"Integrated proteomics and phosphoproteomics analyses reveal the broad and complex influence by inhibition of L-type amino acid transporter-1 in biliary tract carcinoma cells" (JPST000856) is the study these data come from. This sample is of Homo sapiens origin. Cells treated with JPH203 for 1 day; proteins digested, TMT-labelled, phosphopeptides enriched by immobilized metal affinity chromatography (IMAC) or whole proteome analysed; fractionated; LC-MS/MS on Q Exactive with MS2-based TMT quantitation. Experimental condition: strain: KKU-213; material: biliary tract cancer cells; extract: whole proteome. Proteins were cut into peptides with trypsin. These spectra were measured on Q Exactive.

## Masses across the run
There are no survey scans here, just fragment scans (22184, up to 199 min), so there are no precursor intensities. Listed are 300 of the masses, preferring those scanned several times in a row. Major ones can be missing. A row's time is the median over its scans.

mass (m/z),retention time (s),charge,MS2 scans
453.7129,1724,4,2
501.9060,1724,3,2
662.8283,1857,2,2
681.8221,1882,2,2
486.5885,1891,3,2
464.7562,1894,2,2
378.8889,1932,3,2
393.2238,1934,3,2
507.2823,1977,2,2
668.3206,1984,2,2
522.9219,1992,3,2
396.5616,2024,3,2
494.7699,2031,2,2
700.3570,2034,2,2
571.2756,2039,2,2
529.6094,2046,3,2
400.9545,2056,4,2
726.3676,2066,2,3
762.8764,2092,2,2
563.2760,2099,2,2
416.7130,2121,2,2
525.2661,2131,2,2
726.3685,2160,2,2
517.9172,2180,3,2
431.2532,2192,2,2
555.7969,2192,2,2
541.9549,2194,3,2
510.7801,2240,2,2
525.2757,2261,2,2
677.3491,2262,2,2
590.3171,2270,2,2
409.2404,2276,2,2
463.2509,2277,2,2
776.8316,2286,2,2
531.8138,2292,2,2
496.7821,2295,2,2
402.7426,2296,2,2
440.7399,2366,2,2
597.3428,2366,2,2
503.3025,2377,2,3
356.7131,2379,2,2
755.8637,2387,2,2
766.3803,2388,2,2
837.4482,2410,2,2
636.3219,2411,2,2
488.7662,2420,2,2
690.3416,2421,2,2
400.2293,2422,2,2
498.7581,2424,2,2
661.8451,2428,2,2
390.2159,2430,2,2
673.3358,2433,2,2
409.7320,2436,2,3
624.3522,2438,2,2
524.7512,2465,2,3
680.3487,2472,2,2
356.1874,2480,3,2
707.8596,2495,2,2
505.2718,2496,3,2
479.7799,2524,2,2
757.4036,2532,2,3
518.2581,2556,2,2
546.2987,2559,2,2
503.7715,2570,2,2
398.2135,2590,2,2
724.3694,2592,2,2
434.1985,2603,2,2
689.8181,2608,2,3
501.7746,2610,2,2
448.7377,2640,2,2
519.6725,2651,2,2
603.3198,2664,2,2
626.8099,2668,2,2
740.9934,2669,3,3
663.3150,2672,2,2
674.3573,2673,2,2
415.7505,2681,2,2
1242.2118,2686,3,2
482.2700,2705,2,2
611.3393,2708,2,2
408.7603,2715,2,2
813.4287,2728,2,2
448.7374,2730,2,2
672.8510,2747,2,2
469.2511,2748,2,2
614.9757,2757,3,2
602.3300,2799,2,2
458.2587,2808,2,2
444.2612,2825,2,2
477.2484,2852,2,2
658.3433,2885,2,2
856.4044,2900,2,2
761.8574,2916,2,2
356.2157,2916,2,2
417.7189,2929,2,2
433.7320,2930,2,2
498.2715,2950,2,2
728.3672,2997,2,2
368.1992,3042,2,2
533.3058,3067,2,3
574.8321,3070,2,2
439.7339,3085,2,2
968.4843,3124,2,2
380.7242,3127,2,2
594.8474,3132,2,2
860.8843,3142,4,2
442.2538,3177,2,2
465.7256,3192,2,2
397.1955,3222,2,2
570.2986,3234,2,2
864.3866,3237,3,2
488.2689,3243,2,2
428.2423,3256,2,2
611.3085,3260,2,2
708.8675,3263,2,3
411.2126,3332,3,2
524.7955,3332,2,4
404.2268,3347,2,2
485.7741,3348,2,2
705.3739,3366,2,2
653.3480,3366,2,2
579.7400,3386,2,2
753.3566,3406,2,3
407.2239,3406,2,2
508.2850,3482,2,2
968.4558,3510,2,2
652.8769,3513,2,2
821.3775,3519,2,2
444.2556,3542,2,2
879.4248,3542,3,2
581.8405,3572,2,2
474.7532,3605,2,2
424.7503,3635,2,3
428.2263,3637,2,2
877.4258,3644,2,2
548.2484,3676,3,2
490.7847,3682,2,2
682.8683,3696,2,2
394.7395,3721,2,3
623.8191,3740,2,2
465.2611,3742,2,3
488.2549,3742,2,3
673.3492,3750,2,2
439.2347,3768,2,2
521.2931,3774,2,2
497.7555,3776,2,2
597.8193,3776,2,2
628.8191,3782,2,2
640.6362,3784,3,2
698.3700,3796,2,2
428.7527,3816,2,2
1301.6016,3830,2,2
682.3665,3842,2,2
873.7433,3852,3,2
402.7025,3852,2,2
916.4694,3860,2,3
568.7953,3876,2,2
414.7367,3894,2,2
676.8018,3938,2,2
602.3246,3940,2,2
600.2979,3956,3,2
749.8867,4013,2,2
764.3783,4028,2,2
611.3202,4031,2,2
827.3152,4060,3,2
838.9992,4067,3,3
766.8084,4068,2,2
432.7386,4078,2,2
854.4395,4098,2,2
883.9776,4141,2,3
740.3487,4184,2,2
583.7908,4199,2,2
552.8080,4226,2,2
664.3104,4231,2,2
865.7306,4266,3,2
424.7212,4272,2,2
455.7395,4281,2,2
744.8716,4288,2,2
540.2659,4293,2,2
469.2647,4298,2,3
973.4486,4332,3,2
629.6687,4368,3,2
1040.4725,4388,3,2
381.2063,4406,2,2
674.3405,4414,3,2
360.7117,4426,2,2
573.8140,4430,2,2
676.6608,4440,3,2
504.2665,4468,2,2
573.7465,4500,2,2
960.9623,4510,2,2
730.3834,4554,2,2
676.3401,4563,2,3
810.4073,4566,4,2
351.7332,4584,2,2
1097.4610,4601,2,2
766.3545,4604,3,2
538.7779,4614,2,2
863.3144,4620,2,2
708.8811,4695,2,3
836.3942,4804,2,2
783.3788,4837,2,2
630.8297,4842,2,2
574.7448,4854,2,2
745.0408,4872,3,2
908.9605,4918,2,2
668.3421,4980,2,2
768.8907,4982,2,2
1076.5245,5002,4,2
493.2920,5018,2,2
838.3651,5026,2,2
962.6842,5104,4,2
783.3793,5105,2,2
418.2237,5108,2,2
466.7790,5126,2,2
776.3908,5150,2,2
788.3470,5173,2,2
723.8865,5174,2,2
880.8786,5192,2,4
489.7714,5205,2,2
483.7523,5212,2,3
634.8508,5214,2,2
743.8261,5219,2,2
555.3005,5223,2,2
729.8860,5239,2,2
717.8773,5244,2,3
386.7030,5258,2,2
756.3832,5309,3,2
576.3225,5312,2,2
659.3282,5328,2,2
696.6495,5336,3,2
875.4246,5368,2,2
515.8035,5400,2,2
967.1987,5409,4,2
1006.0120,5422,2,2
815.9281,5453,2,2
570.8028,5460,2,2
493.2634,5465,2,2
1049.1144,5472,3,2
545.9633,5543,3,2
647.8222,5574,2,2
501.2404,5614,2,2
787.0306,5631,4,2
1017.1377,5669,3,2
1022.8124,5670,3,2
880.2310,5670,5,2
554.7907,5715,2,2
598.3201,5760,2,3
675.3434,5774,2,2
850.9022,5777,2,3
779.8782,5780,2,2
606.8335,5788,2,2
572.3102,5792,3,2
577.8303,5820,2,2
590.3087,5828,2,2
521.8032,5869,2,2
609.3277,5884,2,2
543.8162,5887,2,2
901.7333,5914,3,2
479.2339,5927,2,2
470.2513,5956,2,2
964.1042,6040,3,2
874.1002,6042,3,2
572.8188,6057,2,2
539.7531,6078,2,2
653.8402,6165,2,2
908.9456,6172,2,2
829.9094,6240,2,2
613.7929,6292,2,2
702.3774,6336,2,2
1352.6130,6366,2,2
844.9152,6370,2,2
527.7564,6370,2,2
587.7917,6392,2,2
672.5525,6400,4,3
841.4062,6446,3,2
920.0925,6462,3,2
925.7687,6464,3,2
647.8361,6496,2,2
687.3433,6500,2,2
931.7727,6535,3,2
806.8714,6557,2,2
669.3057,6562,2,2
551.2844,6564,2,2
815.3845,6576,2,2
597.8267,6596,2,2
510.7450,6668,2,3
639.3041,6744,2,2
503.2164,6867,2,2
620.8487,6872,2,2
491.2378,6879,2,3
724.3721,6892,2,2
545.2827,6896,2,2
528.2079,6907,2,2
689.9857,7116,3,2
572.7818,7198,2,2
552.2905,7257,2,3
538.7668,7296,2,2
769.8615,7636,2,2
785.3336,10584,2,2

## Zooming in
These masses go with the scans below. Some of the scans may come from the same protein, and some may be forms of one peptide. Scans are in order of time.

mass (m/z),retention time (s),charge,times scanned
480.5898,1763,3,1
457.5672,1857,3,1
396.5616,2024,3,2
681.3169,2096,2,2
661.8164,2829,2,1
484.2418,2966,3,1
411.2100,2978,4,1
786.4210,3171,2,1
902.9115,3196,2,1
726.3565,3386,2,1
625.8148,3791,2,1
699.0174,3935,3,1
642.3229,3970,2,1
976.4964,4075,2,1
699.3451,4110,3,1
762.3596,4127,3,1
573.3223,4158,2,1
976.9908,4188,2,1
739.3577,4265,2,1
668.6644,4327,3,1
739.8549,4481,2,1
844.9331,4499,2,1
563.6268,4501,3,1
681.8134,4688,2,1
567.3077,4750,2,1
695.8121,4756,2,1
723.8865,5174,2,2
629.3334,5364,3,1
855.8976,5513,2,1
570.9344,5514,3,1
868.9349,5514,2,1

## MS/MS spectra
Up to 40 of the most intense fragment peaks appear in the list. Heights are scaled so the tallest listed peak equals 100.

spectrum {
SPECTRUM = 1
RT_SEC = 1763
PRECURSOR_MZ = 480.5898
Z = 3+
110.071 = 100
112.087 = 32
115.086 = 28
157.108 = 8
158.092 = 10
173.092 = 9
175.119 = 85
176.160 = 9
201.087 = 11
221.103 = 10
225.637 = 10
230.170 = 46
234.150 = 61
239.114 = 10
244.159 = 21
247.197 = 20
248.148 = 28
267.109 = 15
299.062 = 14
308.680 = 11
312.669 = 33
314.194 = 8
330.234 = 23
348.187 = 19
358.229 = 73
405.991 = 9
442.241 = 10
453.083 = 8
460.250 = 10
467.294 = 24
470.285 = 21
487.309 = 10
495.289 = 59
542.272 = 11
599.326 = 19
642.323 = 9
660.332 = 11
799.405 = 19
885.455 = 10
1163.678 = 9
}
Peptide call: [TMT6plex]-QHEAEEGVRR
Reliability: 99%
Close rivals: nothing close
Peak identities:
- 110.071: imm. H
- 112.087: imm. R-17
- 157.108: y1-18
- 158.092: y1-17
- 173.092: internal-EA-28
- 175.119: y1
- 201.087: internal-EA
- 230.170: cleaved tag
- 239.114: internal-HE-28
- 244.159: y4^2
- 248.148: b2^2
- 267.109: internal-HE
- 308.680: y5^2
- 312.669: b3^2
- 314.194: y2-17
- 330.234: a1
- 348.187: b4^2
- 358.229: b1
- 442.241: internal-EGVR
- 467.294: a2
- 470.285: y4-17
- 487.309: y4
- 495.289: b2
- 599.326: y5-17
- 799.405: y7-17

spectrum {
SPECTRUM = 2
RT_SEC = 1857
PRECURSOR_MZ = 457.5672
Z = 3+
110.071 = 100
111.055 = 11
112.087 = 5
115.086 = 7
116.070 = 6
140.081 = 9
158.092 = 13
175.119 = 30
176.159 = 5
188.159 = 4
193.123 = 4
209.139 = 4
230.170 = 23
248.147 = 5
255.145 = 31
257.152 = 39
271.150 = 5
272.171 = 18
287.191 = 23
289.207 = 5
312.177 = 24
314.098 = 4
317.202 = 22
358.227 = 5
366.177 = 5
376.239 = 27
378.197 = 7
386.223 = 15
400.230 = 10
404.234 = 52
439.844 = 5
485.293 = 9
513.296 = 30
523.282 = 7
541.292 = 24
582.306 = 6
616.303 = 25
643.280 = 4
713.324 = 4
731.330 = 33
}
Peptide call: [TMT6plex]-SSHVDSEQPR
Reliability: 99%
Close rivals: nothing close
Peak identities:
- 110.071: imm. H
- 112.087: imm. R-17
- 158.092: y1-17
- 175.119: y1
- 230.170: cleaved tag
- 255.145: y2-17
- 271.150: b3^2
- 272.171: y2
- 289.207: a1
- 317.202: b1
- 376.239: a2
- 378.197: b5^2
- 386.223: b2-18
- 400.230: y3
- 404.234: b2
- 513.296: a3
- 523.282: b3-18
- 541.292: b3
- 616.303: y5
- 713.324: y6-18
- 731.330: y6

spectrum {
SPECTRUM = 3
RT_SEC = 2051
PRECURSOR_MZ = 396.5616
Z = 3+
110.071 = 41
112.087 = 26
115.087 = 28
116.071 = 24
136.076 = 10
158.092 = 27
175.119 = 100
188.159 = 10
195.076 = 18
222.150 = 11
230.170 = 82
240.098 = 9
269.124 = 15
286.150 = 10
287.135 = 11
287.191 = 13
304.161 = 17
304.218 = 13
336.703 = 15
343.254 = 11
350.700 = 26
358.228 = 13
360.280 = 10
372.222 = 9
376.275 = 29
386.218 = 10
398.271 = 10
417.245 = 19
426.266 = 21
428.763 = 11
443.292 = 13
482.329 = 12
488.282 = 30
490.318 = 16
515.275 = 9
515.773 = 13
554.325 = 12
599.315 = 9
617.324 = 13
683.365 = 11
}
Peptide call: [TMT6plex]-GRQEALER
Reliability: 99%
Close rivals: nothing close
Peak identities:
- 112.087: imm. R-17
- 158.092: y1-17
- 175.119: y1
- 222.150: b2^2
- 230.170: cleaved tag
- 286.150: y2-18
- 287.135: y2-17
- 287.191: b1
- 304.161: y2
- 350.700: b4^2
- 386.218: b5^2
- 417.245: y3
- 426.266: b2-17
- 443.292: b2
- 488.282: y4
- 554.325: b3-17
- 599.315: y5-18
- 617.324: y5
- 683.365: b4-17

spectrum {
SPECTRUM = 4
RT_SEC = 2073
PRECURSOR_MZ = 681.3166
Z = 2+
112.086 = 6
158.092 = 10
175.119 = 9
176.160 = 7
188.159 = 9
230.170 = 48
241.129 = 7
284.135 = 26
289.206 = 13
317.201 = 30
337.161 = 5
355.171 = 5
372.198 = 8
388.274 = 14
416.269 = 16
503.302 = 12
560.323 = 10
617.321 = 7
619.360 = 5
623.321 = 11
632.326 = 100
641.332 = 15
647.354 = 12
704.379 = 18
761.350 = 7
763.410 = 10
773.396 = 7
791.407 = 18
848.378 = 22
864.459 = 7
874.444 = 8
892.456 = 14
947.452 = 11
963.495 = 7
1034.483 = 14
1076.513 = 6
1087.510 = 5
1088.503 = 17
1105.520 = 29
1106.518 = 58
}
Peptide call: [TMT6plex]-SVSGSGSTAGS[Phospho]R
Reliability: 99%
Close rivals: nothing close
Peak identities:
- 112.086: imm. R-17
- 158.092: y1-17
- 175.119: y1
- 230.170: cleaved tag
- 289.206: a1
- 317.201: b1
- 372.198: y4-98
- 388.274: a2
- 416.269: b2
- 503.302: b3
- 560.323: b4
- 619.360: a5
- 632.326: prec-98^2
- 647.354: b5
- 704.379: b6
- 761.350: y9-98
- 763.410: a7
- 773.396: b7-18
- 791.407: b7
- 848.378: y10-98
- 864.459: a8
- 874.444: b8-18
- 892.456: b8
- 947.452: y11-98
- 963.495: b9

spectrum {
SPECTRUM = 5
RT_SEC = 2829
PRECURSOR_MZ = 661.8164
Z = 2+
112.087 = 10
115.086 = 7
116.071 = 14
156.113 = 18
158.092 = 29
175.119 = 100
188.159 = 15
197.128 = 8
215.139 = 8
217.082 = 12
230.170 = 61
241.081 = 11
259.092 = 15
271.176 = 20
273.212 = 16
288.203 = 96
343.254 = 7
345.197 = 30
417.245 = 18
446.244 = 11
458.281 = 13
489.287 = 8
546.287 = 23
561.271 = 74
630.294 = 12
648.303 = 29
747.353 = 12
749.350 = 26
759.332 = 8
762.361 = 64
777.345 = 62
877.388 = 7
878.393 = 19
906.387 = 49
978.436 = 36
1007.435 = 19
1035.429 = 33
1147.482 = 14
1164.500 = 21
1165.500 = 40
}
Peptide call: [TMT6plex]-DTDSEEEIR
Reliability: 99%
Close rivals: nothing close
Peak identities:
- 112.087: imm. R-17
- 158.092: y1-17
- 175.119: y1
- 217.082: internal-TD
- 230.170: cleaved tag
- 241.081: internal-EE-18
- 259.092: internal-EE
- 271.176: y2-17
- 288.203: y2
- 345.197: b1
- 417.245: y3
- 446.244: b2
- 546.287: y4
- 561.271: b3
- 630.294: b4-18
- 648.303: b4
- 749.350: a5
- 759.332: b5-18
- 762.361: y6
- 777.345: b5
- 877.388: y7
- 878.393: a6
- 906.387: b6
- 978.436: y8
- 1007.435: a7
- 1035.429: b7

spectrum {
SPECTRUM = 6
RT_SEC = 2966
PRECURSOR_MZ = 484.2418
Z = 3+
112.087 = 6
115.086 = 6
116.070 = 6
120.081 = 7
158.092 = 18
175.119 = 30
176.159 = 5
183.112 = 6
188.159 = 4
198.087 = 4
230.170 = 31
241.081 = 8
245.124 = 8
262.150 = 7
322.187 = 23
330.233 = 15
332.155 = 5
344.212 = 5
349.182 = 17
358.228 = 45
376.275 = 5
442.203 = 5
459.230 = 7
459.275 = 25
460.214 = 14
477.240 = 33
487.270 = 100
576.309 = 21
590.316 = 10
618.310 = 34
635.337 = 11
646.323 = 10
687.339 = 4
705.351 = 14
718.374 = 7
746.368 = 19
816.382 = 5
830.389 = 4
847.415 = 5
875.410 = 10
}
Peptide call: [TMT6plex]-QEMQEVQSSR
Reliability: 99%
Close rivals: nothing close
Peak identities:
- 112.087: imm. R-17
- 158.092: y1-17
- 175.119: y1
- 230.170: cleaved tag
- 245.124: y2-17
- 262.150: y2
- 330.233: a1
- 332.155: y3-17
- 349.182: y3
- 358.228: b1
- 459.230: y4-18
- 459.275: a2
- 460.214: y4-17
- 477.240: y4
- 487.270: b2
- 576.309: y5
- 590.316: a3
- 618.310: b3
- 687.339: y6-18
- 705.351: y6
- 718.374: a4
- 746.368: b4
- 816.382: y7-17
- 847.415: a5
- 875.410: b5

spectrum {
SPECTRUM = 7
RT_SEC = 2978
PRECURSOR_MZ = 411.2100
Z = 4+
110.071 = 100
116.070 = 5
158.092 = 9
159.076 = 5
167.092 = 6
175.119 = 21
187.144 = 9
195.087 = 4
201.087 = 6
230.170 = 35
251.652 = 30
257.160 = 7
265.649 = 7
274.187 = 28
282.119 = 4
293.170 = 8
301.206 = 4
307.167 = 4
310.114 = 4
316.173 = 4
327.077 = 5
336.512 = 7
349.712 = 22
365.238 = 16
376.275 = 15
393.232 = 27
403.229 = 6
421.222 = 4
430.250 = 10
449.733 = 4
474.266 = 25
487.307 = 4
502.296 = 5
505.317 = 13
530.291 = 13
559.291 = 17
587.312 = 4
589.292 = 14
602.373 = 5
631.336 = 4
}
Peptide call: [TMT6plex]-YHTIN[Deamidated]GHN[Deamidated]AEVR
Reliability: 95%
Close rivals: nothing close
Peak identities:
- 110.071: imm. H
- 158.092: y1-17
- 167.092: internal-GH-28
- 175.119: y1
- 195.087: internal-GH
- 201.087: internal-AE
- 230.170: cleaved tag
- 257.160: y2-17
- 265.649: b2^2
- 274.187: y2
- 307.167: b3-18^2
- 310.114: internal-N[Deamidated]GH
- 316.173: b3^2
- 365.238: a1
- 393.232: b1
- 403.229: y3
- 421.222: b5-18^2
- 449.733: b6-18^2
- 474.266: y4
- 502.296: a2
- 530.291: b2
- 589.292: y5
- 631.336: b3

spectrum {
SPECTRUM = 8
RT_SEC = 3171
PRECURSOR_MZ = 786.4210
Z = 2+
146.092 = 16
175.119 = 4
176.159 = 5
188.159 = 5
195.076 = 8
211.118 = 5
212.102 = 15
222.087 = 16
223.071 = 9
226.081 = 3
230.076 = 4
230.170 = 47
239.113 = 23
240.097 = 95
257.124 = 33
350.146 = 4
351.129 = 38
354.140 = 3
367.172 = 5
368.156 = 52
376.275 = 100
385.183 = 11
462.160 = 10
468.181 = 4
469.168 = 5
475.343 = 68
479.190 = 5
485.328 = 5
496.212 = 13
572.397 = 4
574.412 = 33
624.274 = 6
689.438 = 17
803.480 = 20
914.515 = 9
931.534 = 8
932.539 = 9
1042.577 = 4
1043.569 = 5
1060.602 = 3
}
Peptide call: QQQQQQNDVVK[TMT6plex]
Reliability: 99%
Close rivals: nothing close
Peak identities:
- 230.076: internal-ND
- 230.170: cleaved tag
- 239.113: b2-18
- 240.097: b2-17
- 257.124: b2
- 367.172: b3-18
- 368.156: b3-17
- 376.275: y1
- 385.183: b3
- 475.343: y2
- 496.212: b4-17
- 574.412: y3
- 624.274: b5-17
- 689.438: y4
- 803.480: y5
- 914.515: y6-17
- 931.534: y6
- 932.539: y6+i
- 1042.577: y7-17

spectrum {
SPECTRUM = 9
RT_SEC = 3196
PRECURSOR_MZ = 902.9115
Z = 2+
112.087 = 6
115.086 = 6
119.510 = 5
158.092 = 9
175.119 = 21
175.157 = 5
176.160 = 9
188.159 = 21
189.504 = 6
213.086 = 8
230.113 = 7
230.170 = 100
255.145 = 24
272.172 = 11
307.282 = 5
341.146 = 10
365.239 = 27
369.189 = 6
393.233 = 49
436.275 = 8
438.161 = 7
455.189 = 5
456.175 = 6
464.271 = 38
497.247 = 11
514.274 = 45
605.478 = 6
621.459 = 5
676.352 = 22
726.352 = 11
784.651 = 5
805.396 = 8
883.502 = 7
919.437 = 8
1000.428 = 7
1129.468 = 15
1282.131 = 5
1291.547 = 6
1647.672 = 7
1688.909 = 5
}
Peptide call: [TMT6plex]-YAPDENC[Carbamidomethyl]PDQNPR
Reliability: 99%
Close rivals: nothing close
Peak identities:
- 112.087: imm. R-17
- 158.092: y1-17
- 175.119: y1
- 213.086: internal-PD
- 230.170: cleaved tag
- 255.145: y2-17
- 272.172: y2
- 341.146: internal-PDQ
- 365.239: a1
- 369.189: y3-17
- 393.233: b1
- 436.275: a2
- 455.189: internal-PDQN
- 456.175: internal-PDEN
- 464.271: b2
- 497.247: y4-17
- 514.274: y4
- 676.352: b4
- 726.352: y6
- 805.396: b5
- 919.437: b6
- 1000.428: y8
- 1129.468: y9
- 1291.547: b9

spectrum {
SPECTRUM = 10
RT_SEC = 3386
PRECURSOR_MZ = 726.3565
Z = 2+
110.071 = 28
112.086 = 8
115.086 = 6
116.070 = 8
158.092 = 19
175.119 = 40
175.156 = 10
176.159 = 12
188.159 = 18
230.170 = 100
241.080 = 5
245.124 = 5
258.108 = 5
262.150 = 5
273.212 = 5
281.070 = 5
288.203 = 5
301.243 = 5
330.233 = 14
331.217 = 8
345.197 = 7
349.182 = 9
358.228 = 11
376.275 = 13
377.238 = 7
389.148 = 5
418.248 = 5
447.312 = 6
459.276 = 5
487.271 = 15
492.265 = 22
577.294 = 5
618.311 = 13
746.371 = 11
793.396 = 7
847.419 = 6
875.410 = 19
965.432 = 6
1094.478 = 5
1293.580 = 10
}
Against scan 6, this peptide measures about 0.99 Da heavier. The peaks in common include that scan's b1, b2, b3, b4, b5, y1, y2 and y3. Shifted by that mass: that scan's y5 to 577.294.
Peptide call: [TMT6plex]-QEMQEVQ[Deamidated]SSR
Reliability: 98%
Close rivals: nothing close
Peak identities:
- 112.086: imm. R-17
- 158.092: y1-17
- 175.119: y1
- 230.170: cleaved tag
- 245.124: y2-17
- 262.150: y2
- 330.233: a1
- 349.182: y3
- 358.228: b1
- 389.148: internal-EMQ
- 459.276: a2
- 487.271: b2
- 577.294: y5
- 618.311: b3
- 746.371: b4
- 847.419: a5
- 875.410: b5
- 965.432: y8
- 1094.478: y9

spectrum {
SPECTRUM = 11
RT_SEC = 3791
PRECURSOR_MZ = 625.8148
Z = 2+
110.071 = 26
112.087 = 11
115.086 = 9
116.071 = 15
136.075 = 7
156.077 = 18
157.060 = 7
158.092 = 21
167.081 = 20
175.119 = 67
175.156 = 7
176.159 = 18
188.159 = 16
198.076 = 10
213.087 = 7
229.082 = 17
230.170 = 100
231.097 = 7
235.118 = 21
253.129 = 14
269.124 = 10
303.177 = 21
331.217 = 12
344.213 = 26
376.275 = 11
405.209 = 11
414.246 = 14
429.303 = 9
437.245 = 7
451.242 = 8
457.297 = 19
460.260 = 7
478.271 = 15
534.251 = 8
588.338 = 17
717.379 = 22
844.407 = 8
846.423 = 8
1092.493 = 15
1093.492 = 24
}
Peptide call: [TMT6plex]-NIMEETER
Reliability: 99%
Close rivals: nothing close
Peak identities:
- 112.087: imm. R-17
- 158.092: y1-17
- 175.119: y1
- 230.170: cleaved tag
- 344.213: b1
- 405.209: y3
- 429.303: a2
- 457.297: b2
- 534.251: y4
- 588.338: b3
- 717.379: b4
- 846.423: b5

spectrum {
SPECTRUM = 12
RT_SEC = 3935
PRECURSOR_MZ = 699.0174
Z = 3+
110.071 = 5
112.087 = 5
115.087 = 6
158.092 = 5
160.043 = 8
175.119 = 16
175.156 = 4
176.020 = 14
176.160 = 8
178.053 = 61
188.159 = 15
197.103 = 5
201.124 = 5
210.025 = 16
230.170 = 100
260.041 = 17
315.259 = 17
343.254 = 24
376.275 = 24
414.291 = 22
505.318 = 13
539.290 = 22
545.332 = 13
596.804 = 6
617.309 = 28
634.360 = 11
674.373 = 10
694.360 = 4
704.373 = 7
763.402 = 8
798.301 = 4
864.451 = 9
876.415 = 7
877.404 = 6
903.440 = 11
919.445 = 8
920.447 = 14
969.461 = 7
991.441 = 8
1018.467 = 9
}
Peptide call: [TMT6plex]-IAMENDDGRTEEEK[TMT6plex]
Reliability: 99%
Close rivals: nothing close
Peak identities:
- 112.087: imm. R-17
- 230.170: cleaved tag
- 315.259: a1
- 343.254: b1
- 376.275: y1
- 414.291: b2
- 505.318: y2
- 539.290: y7^2
- 545.332: b3
- 596.804: y8^2
- 634.360: y3
- 674.373: b4
- 763.402: y4
- 864.451: y5
- 903.440: b6
- 1018.467: b7

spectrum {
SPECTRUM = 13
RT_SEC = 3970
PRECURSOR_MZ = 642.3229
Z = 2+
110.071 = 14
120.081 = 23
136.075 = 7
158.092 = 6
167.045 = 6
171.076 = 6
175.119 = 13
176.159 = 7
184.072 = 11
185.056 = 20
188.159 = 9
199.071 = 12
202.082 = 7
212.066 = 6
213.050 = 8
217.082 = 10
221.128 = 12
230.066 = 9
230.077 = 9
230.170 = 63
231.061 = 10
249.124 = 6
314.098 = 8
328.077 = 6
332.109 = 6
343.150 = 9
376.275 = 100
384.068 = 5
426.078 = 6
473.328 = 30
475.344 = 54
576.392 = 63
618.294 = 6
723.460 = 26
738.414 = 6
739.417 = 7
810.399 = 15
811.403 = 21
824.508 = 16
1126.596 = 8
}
Peptide call: no confident match

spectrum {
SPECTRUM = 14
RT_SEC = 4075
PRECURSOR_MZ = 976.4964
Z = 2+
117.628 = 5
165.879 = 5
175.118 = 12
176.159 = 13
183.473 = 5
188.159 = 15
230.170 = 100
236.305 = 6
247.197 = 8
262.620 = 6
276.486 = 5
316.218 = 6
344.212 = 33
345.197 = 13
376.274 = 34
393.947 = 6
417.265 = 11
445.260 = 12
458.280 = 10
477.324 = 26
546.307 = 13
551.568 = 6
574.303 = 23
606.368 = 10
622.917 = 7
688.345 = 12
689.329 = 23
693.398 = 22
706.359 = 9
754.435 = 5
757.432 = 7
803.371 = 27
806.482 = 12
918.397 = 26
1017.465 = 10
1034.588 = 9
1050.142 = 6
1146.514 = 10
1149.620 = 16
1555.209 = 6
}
Peptide call: [TMT6plex]-NTENN[Deamidated]DVEISETK[TMT6plex]
Reliability: 80%
Close rivals: [TMT6plex]-NTEN[Deamidated]NDVEISETK[TMT6plex] (prob. 15%)
The fragments leave the site open.
Peak identities, taking the likeliest candidate:
- 230.170: cleaved tag
- 316.218: a1
- 344.212: b1
- 376.274: y1
- 417.265: a2
- 445.260: b2
- 477.324: y2
- 546.307: a3
- 574.303: b3
- 606.368: y3
- 688.345: b4
- 693.398: y4
- 803.371: b5
- 806.482: y5
- 918.397: b6
- 1017.465: b7
- 1034.588: y7
- 1146.514: b8
- 1149.620: y8

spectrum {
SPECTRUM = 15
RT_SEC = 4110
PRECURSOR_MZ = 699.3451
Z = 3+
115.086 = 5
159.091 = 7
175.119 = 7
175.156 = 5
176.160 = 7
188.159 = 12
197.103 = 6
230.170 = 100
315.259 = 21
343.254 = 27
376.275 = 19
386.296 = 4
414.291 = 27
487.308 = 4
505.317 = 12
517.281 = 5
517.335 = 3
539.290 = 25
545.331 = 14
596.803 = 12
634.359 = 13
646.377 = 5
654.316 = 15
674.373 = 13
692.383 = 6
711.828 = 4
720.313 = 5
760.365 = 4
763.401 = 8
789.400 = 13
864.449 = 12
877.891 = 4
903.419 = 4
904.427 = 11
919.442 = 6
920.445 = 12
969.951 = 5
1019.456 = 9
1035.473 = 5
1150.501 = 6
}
Relative to scan 12, this peptide measures about 0.98 Da heavier. Recurring here: scan 12's b4, y1, y2, y3, y4, y5, y7^2 and y8^2. Moved by the same mass: that scan's b6 to 904.427, b7 to 1019.456.
Peptide call: [TMT6plex]-IAMEN[Deamidated]DDGRTEEEK[TMT6plex]
Reliability: 99%
Close rivals: nothing close
Peak identities:
- 230.170: cleaved tag
- 315.259: a1
- 343.254: b1
- 376.275: y1
- 386.296: a2
- 414.291: b2
- 487.308: y2-18
- 505.317: y2
- 517.335: a3
- 539.290: y7^2
- 545.331: b3
- 596.803: y8^2
- 634.359: y3
- 646.377: a4
- 654.316: y9^2
- 674.373: b4
- 711.828: y10^2
- 763.401: y4
- 789.400: b5
- 864.449: y5
- 904.427: b6
- 1019.456: b7

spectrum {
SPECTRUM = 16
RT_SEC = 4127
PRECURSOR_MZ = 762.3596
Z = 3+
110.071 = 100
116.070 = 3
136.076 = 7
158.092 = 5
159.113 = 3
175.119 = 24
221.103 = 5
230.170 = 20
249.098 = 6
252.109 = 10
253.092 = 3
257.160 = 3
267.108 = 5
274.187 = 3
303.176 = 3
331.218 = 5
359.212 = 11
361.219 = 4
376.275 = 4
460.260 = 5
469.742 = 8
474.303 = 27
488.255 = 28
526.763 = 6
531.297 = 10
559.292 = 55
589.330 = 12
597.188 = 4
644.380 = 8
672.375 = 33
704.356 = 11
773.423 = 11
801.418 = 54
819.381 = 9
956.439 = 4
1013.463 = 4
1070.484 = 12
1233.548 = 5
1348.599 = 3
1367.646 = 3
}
Peptide call: [TMT6plex]-EEAIEHNYGGHDDDLSVR
Reliability: 99%
Close rivals: nothing close
Peak identities:
- 110.071: imm. H
- 136.076: imm. Y
- 158.092: y1-17
- 175.119: y1
- 230.170: cleaved tag
- 249.098: internal-EH-18
- 252.109: internal-HN
- 253.092: internal-HD
- 257.160: y2-17
- 267.108: internal-EH
- 274.187: y2
- 331.218: a1
- 359.212: b1
- 361.219: y3
- 460.260: a2
- 469.742: b6^2
- 474.303: y4
- 488.255: b2
- 526.763: b7^2
- 531.297: a3
- 559.292: b3
- 589.330: y5
- 644.380: a4
- 672.375: b4
- 704.356: y6
- 773.423: a5
- 801.418: b5
- 819.381: y7
- 956.439: y8
- 1013.463: y9
- 1070.484: y10
- 1233.548: y11

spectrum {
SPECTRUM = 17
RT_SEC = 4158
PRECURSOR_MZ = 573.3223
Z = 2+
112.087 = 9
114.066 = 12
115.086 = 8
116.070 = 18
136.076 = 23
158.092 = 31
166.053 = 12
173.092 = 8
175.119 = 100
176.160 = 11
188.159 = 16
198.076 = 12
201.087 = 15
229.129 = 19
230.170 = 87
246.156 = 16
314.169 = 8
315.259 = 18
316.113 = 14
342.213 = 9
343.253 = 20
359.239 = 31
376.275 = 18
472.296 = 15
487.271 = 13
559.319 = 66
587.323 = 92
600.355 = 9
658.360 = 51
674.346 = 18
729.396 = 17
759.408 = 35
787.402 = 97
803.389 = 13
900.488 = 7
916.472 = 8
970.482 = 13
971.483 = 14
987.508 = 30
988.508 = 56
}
Peptide call: [TMT6plex]-LQ[Deamidated]DAEIAR
Reliability: 99%
Close rivals: nothing close
Peak identities:
- 112.087: imm. R-17
- 158.092: y1-17
- 173.092: internal-AE-28
- 175.119: y1
- 201.087: internal-AE
- 229.129: y2-17
- 230.170: cleaved tag
- 246.156: y2
- 314.169: internal-AEI
- 315.259: a1
- 316.113: internal-Q[Deamidated]DA
- 342.213: y3-17
- 343.253: b1
- 359.239: y3
- 472.296: b2
- 559.319: y5
- 587.323: b3
- 658.360: b4
- 674.346: y6
- 759.408: a5
- 787.402: b5
- 803.389: y7
- 900.488: b6

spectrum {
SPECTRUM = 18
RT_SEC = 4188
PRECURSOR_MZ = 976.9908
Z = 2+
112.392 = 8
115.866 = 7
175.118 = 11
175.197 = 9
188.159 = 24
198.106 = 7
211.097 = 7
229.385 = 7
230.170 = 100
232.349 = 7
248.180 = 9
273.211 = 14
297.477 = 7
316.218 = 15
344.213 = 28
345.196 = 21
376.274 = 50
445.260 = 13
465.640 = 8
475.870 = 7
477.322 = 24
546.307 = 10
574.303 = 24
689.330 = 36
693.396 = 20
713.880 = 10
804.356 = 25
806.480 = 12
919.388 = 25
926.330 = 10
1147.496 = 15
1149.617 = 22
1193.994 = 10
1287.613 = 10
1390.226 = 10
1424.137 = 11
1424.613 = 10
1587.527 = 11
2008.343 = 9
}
Peptide call: [TMT6plex]-NTEN[Deamidated]N[Deamidated]DVEISETK[TMT6plex]
Reliability: 99%
Close rivals: nothing close
Peak identities:
- 230.170: cleaved tag
- 316.218: a1
- 344.213: b1
- 376.274: y1
- 445.260: b2
- 477.322: y2
- 546.307: a3
- 574.303: b3
- 689.330: b4
- 693.396: y4
- 804.356: b5
- 806.480: y5
- 919.388: b6
- 1147.496: b8
- 1149.617: y8

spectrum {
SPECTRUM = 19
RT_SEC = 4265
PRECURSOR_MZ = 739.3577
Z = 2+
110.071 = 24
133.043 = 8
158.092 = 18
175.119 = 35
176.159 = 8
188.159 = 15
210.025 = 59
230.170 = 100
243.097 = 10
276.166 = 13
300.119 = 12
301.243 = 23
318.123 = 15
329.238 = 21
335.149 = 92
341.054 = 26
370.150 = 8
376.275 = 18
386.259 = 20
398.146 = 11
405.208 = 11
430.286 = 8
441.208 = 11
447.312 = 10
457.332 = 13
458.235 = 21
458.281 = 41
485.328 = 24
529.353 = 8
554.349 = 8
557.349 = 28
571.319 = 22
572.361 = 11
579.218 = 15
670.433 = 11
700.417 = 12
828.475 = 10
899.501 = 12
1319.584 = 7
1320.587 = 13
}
Peptide call: [TMT6plex]-VEVLNDEDC[Carbamidomethyl]R
Reliability: 90%
Close rivals: nothing close
Peak identities:
- 133.043: imm. C(cam)
- 158.092: y1-17
- 175.119: y1
- 230.170: cleaved tag
- 301.243: a1
- 318.123: y2-17
- 329.238: b1
- 335.149: y2
- 430.286: a2
- 458.281: b2
- 529.353: a3
- 557.349: b3
- 579.218: y4
- 670.433: b4
- 899.501: b6

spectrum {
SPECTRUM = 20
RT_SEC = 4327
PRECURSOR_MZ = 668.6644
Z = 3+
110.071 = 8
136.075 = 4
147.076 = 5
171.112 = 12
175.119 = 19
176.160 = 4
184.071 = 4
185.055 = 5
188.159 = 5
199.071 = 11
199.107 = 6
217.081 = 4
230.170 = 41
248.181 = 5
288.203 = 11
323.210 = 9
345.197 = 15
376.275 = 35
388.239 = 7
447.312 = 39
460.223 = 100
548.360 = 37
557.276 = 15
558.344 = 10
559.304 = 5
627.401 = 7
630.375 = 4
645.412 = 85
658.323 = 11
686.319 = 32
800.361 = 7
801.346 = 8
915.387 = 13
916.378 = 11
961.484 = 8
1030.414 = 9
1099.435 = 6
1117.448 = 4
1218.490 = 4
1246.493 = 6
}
Peptide call: [TMT6plex]-DDPENDN[Deamidated]SELPTAK[TMT6plex]
Reliability: 90%
Close rivals: [TMT6plex]-DDPEN[Deamidated]DNSELPTAK[TMT6plex] (prob. 5%)
The fragments leave the site open.
Peak identities, taking the likeliest candidate:
- 171.112: internal-PT-28
- 199.071: internal-SE-18
- 199.107: internal-PT
- 217.081: internal-SE
- 230.170: cleaved tag
- 323.210: y4^2
- 345.197: b1
- 376.275: y1
- 447.312: y2
- 460.223: b2
- 548.360: y3
- 557.276: b3
- 627.401: y4-18
- 645.412: y4
- 658.323: a4
- 686.319: b4
- 800.361: b5
- 915.387: b6
- 1030.414: b7
- 1099.435: b8-18
- 1117.448: b8
- 1218.490: a9
- 1246.493: b9

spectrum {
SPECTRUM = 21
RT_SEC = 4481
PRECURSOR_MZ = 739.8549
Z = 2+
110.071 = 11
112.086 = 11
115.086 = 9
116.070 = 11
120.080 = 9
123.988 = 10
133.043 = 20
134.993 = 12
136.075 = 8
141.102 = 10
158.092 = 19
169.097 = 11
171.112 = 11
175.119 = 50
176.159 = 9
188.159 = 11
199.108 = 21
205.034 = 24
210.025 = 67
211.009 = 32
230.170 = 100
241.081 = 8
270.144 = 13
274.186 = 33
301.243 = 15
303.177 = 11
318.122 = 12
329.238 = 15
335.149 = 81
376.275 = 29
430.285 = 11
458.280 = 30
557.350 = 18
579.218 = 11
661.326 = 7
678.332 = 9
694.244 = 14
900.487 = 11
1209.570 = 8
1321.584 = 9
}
Against scan 19, the neutral mass is about 0.99 Da heavier. The peaks in common include that scan's b1, b2, b3, y1, y2 and y4. Moved by the same mass: scan 19's b6 to 900.487.
Peptide call: [TMT6plex]-VEVLN[Deamidated]DEDC[Carbamidomethyl]R
Reliability: 98%
Close rivals: nothing close
Peak identities:
- 112.086: imm. R-17
- 133.043: imm. C(cam)
- 158.092: y1-17
- 175.119: y1
- 230.170: cleaved tag
- 301.243: a1
- 318.122: y2-17
- 329.238: b1
- 335.149: y2
- 430.285: a2
- 458.280: b2
- 557.350: b3
- 579.218: y4
- 694.244: y5
- 900.487: b6

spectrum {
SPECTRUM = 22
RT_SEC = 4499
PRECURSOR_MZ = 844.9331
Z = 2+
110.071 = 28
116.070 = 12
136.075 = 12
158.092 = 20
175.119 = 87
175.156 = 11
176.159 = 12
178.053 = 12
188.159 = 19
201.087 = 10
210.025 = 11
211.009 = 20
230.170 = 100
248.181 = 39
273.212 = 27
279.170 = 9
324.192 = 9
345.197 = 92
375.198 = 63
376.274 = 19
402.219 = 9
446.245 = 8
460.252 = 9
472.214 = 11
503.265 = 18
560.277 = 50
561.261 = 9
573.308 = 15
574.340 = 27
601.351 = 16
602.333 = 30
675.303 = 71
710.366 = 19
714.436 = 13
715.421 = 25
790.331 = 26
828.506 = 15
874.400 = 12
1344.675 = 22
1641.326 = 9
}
Peptide call: [TMT6plex]-N[Deamidated]TGVILAN[Deamidated]DANAER
Reliability: 98%
Close rivals: nothing close
Peak identities:
- 158.092: y1-17
- 175.119: y1
- 201.087: internal-AE
- 230.170: cleaved tag
- 345.197: b1
- 375.198: y3
- 446.245: b2
- 472.214: y4-17
- 503.265: b3
- 560.277: y5
- 574.340: a4
- 602.333: b4
- 675.303: y6
- 715.421: b5
- 790.331: y7
- 828.506: b6
- 1344.675: y13

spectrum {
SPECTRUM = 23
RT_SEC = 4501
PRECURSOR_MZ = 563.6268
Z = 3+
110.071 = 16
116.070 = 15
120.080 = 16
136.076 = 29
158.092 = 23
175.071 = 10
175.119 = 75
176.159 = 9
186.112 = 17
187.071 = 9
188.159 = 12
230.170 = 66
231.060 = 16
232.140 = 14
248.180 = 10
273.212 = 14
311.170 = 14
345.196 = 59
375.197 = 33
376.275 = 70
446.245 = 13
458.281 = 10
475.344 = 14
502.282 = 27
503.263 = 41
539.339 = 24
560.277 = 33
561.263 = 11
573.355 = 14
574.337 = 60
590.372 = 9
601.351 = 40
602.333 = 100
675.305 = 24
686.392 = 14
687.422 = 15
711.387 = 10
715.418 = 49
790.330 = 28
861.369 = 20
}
The same neutral mass as scan 22, at another charge and at about the same time. Recurring here: that scan's b3, b4, b5, y1, y3, y5, y6 and y7.
Peptide call: [TMT6plex]-N[Deamidated]TGVILAN[Deamidated]DANAER
Reliability: 95%
Close rivals: nothing close
Peak identities:
- 158.092: y1-17
- 175.119: y1
- 187.071: internal-AN[Deamidated]
- 230.170: cleaved tag
- 231.060: internal-N[Deamidated]D
- 345.196: b1
- 375.197: y3
- 446.245: b2
- 503.263: b3
- 560.277: y5
- 574.337: a4
- 602.333: b4
- 675.305: y6
- 687.422: a5
- 715.418: b5
- 790.330: y7
- 861.369: y8

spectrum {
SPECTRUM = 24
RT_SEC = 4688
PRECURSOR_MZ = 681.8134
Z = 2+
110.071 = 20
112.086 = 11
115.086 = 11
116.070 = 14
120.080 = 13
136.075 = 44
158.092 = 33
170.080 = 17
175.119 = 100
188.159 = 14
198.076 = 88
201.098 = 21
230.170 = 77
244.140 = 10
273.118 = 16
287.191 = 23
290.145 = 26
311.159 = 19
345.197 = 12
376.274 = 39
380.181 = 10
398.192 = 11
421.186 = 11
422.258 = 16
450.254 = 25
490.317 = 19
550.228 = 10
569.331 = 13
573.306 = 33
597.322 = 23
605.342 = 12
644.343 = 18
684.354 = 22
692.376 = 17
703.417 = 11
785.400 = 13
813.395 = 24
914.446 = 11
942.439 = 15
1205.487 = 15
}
Peptide call: [TMT6plex]-GYFSEEMN[Deamidated]R
Reliability: 99%
Close rivals: nothing close
Peak identities:
- 112.086: imm. R-17
- 120.080: imm. F
- 136.075: imm. Y
- 158.092: y1-17
- 175.119: y1
- 230.170: cleaved tag
- 273.118: y2-17
- 287.191: b1
- 290.145: y2
- 421.186: y3
- 422.258: a2
- 450.254: b2
- 550.228: y4
- 569.331: a3
- 597.322: b3
- 684.354: b4
- 785.400: a5
- 813.395: b5
- 914.446: a6
- 942.439: b6

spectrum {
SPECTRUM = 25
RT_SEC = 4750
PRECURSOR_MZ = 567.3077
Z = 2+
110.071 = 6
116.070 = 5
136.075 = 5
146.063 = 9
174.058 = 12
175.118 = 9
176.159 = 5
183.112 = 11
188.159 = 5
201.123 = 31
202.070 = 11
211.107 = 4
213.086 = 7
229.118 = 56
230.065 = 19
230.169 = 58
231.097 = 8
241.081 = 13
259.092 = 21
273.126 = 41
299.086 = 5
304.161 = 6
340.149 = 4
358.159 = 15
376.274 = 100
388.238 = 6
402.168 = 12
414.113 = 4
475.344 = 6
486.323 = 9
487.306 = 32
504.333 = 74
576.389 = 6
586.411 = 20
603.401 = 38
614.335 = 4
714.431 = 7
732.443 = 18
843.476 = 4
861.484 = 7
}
Peptide call: [Acetyl]-MVEEVQK[TMT6plex]
Reliability: 99%
Close rivals: nothing close
Peak identities:
- 146.063: a1
- 174.058: b1
- 201.123: internal-VE-28
- 211.107: internal-VE-18
- 229.118: internal-VE
- 230.169: cleaved tag
- 231.097: internal-EE-28
- 241.081: internal-EE-18
- 259.092: internal-EE
- 273.126: b2
- 340.149: internal-VEE-18
- 358.159: internal-VEE
- 376.274: y1
- 402.168: b3
- 486.323: y2-18
- 487.306: y2-17
- 504.333: y2
- 603.401: y3
- 714.431: y4-18
- 732.443: y4
- 843.476: y5-18
- 861.484: y5

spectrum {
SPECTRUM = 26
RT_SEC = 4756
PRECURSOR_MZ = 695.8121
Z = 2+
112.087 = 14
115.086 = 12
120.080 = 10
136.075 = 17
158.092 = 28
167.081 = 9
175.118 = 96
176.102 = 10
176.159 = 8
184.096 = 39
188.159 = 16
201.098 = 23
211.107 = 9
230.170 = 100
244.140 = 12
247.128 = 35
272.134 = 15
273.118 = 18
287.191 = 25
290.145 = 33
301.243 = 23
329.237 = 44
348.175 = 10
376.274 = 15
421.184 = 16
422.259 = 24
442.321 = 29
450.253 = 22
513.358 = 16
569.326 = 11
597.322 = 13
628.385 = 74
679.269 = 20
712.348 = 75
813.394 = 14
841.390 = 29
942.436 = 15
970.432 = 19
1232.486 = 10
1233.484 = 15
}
Peptide call: [TMT6plex]-GYFDEEMN[Deamidated]R
Reliability: 99%
Close rivals: nothing close
Peak identities:
- 112.087: imm. R-17
- 120.080: imm. F
- 136.075: imm. Y
- 158.092: y1-17
- 175.118: y1
- 230.170: cleaved tag
- 272.134: y2-18
- 273.118: y2-17
- 287.191: b1
- 290.145: y2
- 421.184: y3
- 422.259: a2
- 450.253: b2
- 569.326: a3
- 597.322: b3
- 679.269: y5
- 712.348: b4
- 813.394: a5
- 841.390: b5
- 942.436: a6
- 970.432: b6

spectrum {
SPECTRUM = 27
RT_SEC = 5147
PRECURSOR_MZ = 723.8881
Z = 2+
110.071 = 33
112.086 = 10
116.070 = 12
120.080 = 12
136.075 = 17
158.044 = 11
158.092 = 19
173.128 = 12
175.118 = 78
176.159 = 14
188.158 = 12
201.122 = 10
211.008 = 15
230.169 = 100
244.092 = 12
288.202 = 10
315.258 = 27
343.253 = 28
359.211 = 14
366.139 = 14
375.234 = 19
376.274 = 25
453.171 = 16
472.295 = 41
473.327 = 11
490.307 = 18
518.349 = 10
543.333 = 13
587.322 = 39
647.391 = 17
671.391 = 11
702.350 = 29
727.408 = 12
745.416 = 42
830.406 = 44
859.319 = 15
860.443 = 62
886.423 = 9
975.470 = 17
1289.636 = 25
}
Peptide call: [TMT6plex]-LEN[Deamidated]DQIESLR
Reliability: 99%
Close rivals: nothing close
Peak identities:
- 112.086: imm. R-17
- 158.092: y1-17
- 173.128: internal-SL-28
- 175.118: y1
- 201.122: internal-SL
- 230.169: cleaved tag
- 244.092: internal-DQ
- 288.202: y2
- 315.258: a1
- 343.253: b1
- 375.234: y3
- 472.295: b2
- 587.322: b3
- 702.350: b4
- 727.408: y6-18
- 745.416: y6
- 830.406: b5
- 860.443: y7
- 975.470: y8

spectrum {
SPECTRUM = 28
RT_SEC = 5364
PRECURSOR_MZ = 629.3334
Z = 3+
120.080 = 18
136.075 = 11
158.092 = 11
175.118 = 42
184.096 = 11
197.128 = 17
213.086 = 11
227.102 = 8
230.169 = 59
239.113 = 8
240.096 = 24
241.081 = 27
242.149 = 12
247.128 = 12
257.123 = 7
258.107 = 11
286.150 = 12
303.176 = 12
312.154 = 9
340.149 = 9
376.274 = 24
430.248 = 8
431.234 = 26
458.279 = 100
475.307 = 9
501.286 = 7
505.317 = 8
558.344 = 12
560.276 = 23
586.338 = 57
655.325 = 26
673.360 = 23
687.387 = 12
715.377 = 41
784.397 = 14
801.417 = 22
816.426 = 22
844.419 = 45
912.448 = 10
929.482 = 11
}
Peptide call: [TMT6plex]-K[Succinyl]QEELQQLEQQR
Reliability: 90%
Close rivals: nothing close
Peak identities:
- 158.092: y1-17
- 175.118: y1
- 230.169: cleaved tag
- 240.096: internal-QE-18
- 242.149: internal-LQ
- 257.123: internal-QQ
- 258.107: internal-QE
- 286.150: y2-17
- 303.176: y2
- 431.234: y3
- 458.279: b1
- 558.344: a2
- 560.276: y4
- 586.338: b2
- 673.360: y5
- 687.387: a3
- 715.377: b3
- 784.397: y6-17
- 801.417: y6
- 816.426: a4
- 844.419: b4
- 912.448: y7-17
- 929.482: y7

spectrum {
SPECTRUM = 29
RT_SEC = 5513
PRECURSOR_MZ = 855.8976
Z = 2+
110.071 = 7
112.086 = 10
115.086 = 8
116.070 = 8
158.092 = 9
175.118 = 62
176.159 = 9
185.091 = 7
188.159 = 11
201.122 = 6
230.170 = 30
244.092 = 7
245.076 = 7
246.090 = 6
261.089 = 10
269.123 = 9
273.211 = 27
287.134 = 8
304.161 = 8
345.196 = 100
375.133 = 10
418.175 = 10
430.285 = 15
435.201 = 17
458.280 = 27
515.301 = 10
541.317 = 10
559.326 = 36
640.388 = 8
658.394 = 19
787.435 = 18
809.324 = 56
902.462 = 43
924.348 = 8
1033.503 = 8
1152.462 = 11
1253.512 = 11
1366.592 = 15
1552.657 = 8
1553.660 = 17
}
Peptide call: [TMT6plex]-DITVEDMNEMER
Reliability: 99%
Close rivals: nothing close
Peak identities:
- 112.086: imm. R-17
- 158.092: y1-17
- 175.118: y1
- 201.122: internal-TV
- 230.170: cleaved tag
- 244.092: internal-NE
- 245.076: internal-ED
- 246.090: internal-MN
- 261.089: internal-EM
- 287.134: y2-17
- 304.161: y2
- 345.196: b1
- 375.133: internal-MNE
- 418.175: y3-17
- 430.285: a2
- 435.201: y3
- 458.280: b2
- 541.317: b3-18
- 559.326: b3
- 640.388: b4-18
- 658.394: b4
- 787.435: b5
- 809.324: y6
- 902.462: b6
- 924.348: y7
- 1033.503: b7
- 1152.462: y9
- 1253.512: y10
- 1366.592: y11

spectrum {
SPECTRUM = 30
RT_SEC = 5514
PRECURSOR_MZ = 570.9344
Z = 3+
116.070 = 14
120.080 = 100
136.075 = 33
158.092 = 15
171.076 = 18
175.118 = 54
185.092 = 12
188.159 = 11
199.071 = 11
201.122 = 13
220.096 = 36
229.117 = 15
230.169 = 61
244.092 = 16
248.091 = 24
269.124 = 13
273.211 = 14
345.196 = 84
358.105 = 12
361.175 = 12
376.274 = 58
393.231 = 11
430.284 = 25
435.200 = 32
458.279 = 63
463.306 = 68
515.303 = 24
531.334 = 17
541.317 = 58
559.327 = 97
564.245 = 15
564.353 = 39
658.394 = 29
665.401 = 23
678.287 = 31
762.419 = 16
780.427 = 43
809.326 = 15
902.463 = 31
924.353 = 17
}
Same neutral mass as scan 29, in a different charge state and at about the same time. Recurring here: that scan's b2, b3, b4, b6, y1, y3, y6 and y7.
Peptide call: [TMT6plex]-DITVEDMNEMER
Reliability: 99%
Close rivals: nothing close
Peak identities:
- 158.092: y1-17
- 175.118: y1
- 201.122: internal-TV
- 229.117: internal-VE
- 230.169: cleaved tag
- 244.092: internal-NE
- 345.196: b1
- 430.284: a2
- 435.200: y3
- 458.279: b2
- 531.334: a3
- 541.317: b3-18
- 559.327: b3
- 564.245: y4
- 658.394: b4
- 678.287: y5
- 809.326: y6
- 902.463: b6
- 924.353: y7

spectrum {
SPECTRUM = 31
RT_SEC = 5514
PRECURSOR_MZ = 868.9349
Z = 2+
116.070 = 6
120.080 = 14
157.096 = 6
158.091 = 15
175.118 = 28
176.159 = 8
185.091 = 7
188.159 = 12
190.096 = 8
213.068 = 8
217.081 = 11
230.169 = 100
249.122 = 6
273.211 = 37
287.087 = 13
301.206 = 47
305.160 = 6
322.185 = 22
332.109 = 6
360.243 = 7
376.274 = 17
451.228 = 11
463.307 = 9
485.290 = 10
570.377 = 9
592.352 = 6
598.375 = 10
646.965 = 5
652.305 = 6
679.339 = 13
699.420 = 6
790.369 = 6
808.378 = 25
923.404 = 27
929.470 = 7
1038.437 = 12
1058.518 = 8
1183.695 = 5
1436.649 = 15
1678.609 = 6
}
Peptide call: [TMT6plex]-APSLTN[Deamidated]DEVEEFR
Reliability: 99%
Close rivals: nothing close
Peak identities:
- 120.080: imm. F
- 157.096: internal-PS-28
- 158.091: y1-17
- 175.118: y1
- 185.091: internal-PS
- 217.081: internal-TN[Deamidated]
- 230.169: cleaved tag
- 273.211: a1
- 301.206: b1
- 305.160: y2-17
- 322.185: y2
- 332.109: internal-TN[Deamidated]D
- 451.228: y3
- 485.290: b3
- 570.377: a4
- 598.375: b4
- 679.339: y5
- 699.420: b5
- 790.369: y6-18
- 808.378: y6
- 923.404: y7
- 929.470: b7
- 1038.437: y8
- 1058.518: b8
- 1436.649: y12

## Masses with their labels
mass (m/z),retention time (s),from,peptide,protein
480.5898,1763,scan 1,[TMT6plex]-QHEAEEGVRR,PLEC
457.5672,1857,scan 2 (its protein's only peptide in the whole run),[TMT6plex]-SSHVDSEQPR,MRNIP (rests on one peptide)
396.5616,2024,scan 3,[TMT6plex]-GRQEALER,POLA1
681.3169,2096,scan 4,[TMT6plex]-SVSGSGSTAGS[Phospho]R,PLEC
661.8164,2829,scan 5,[TMT6plex]-DTDSEEEIR,CALM1
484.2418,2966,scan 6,[TMT6plex]-QEMQEVQSSR,HNRNPA2B1
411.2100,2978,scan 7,[TMT6plex]-YHTIN[Deamidated]GHN[Deamidated]AEVR,HNRNPA2B1
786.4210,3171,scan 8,QQQQQQNDVVK[TMT6plex],RAB35
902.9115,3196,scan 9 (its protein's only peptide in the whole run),[TMT6plex]-YAPDENC[Carbamidomethyl]PDQNPR,CEMIP2 (rests on one peptide)
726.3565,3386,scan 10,[TMT6plex]-QEMQEVQ[Deamidated]SSR,HNRNPA2B1
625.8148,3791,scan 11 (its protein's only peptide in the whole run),[TMT6plex]-NIMEETER,RNF214 (rests on one peptide)
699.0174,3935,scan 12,[TMT6plex]-IAMENDDGRTEEEK[TMT6plex],ATXN2L
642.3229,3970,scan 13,unknown,-
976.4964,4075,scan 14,[TMT6plex]-NTENN[Deamidated]DVEISETK[TMT6plex] (site uncertain),RIF1
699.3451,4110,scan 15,[TMT6plex]-IAMEN[Deamidated]DDGRTEEEK[TMT6plex],ATXN2L
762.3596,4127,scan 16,[TMT6plex]-EEAIEHNYGGHDDDLSVR,USP7
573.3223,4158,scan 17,[TMT6plex]-LQ[Deamidated]DAEIAR,S100A6
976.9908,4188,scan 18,[TMT6plex]-NTEN[Deamidated]N[Deamidated]DVEISETK[TMT6plex],RIF1
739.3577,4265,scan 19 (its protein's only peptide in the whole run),[TMT6plex]-VEVLNDEDC[Carbamidomethyl]R,NXN (rests on one peptide)
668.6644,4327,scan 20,[TMT6plex]-DDPENDN[Deamidated]SELPTAK[TMT6plex] (site uncertain),USP7
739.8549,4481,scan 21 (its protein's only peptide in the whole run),[TMT6plex]-VEVLN[Deamidated]DEDC[Carbamidomethyl]R,NXN (rests on one peptide)
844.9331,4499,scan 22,[TMT6plex]-N[Deamidated]TGVILAN[Deamidated]DANAER,NOP2
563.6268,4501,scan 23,[TMT6plex]-N[Deamidated]TGVILAN[Deamidated]DANAER,NOP2
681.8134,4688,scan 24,[TMT6plex]-GYFSEEMN[Deamidated]R,PLEC
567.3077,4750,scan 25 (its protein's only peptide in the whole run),[Acetyl]-MVEEVQK[TMT6plex],PLRG1 (rests on one peptide)
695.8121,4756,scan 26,[TMT6plex]-GYFDEEMN[Deamidated]R,PLEC (or a close relative)
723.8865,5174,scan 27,[TMT6plex]-LEN[Deamidated]DQIESLR,MARS1
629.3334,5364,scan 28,[TMT6plex]-K[Succinyl]QEELQQLEQQR,PLEC
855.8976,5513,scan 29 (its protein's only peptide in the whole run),[TMT6plex]-DITVEDMNEMER,CCNYL1 (rests on one peptide)
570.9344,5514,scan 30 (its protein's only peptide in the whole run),[TMT6plex]-DITVEDMNEMER,CCNYL1 (rests on one peptide)
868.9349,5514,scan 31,[TMT6plex]-APSLTN[Deamidated]DEVEEFR,DDX10

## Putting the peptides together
- Scans 1, 4, 24, 26 and 28: 5 peptides of Plectin (PLEC, Q15149). These scans cover residues 2696-2717, 2970-2978, 3629-3637 and 4616-4627 of its 4684 residues. 1 of the peptides could also come from a close relative.
- Scans 6, 7 and 10: 2 peptides of Heterogeneous nuclear ribonucleoproteins A2/B1 (HNRNPA2B1, P22626). These scans cover residues 174-185 and 191-200 of its 353 residues.
- Scans 16 and 20: 2 peptides of Ubiquitin carboxyl-terminal hydrolase 7 (USP7, Q93009). These scans cover residues 491-508 and 771-784 of its 1102 residues.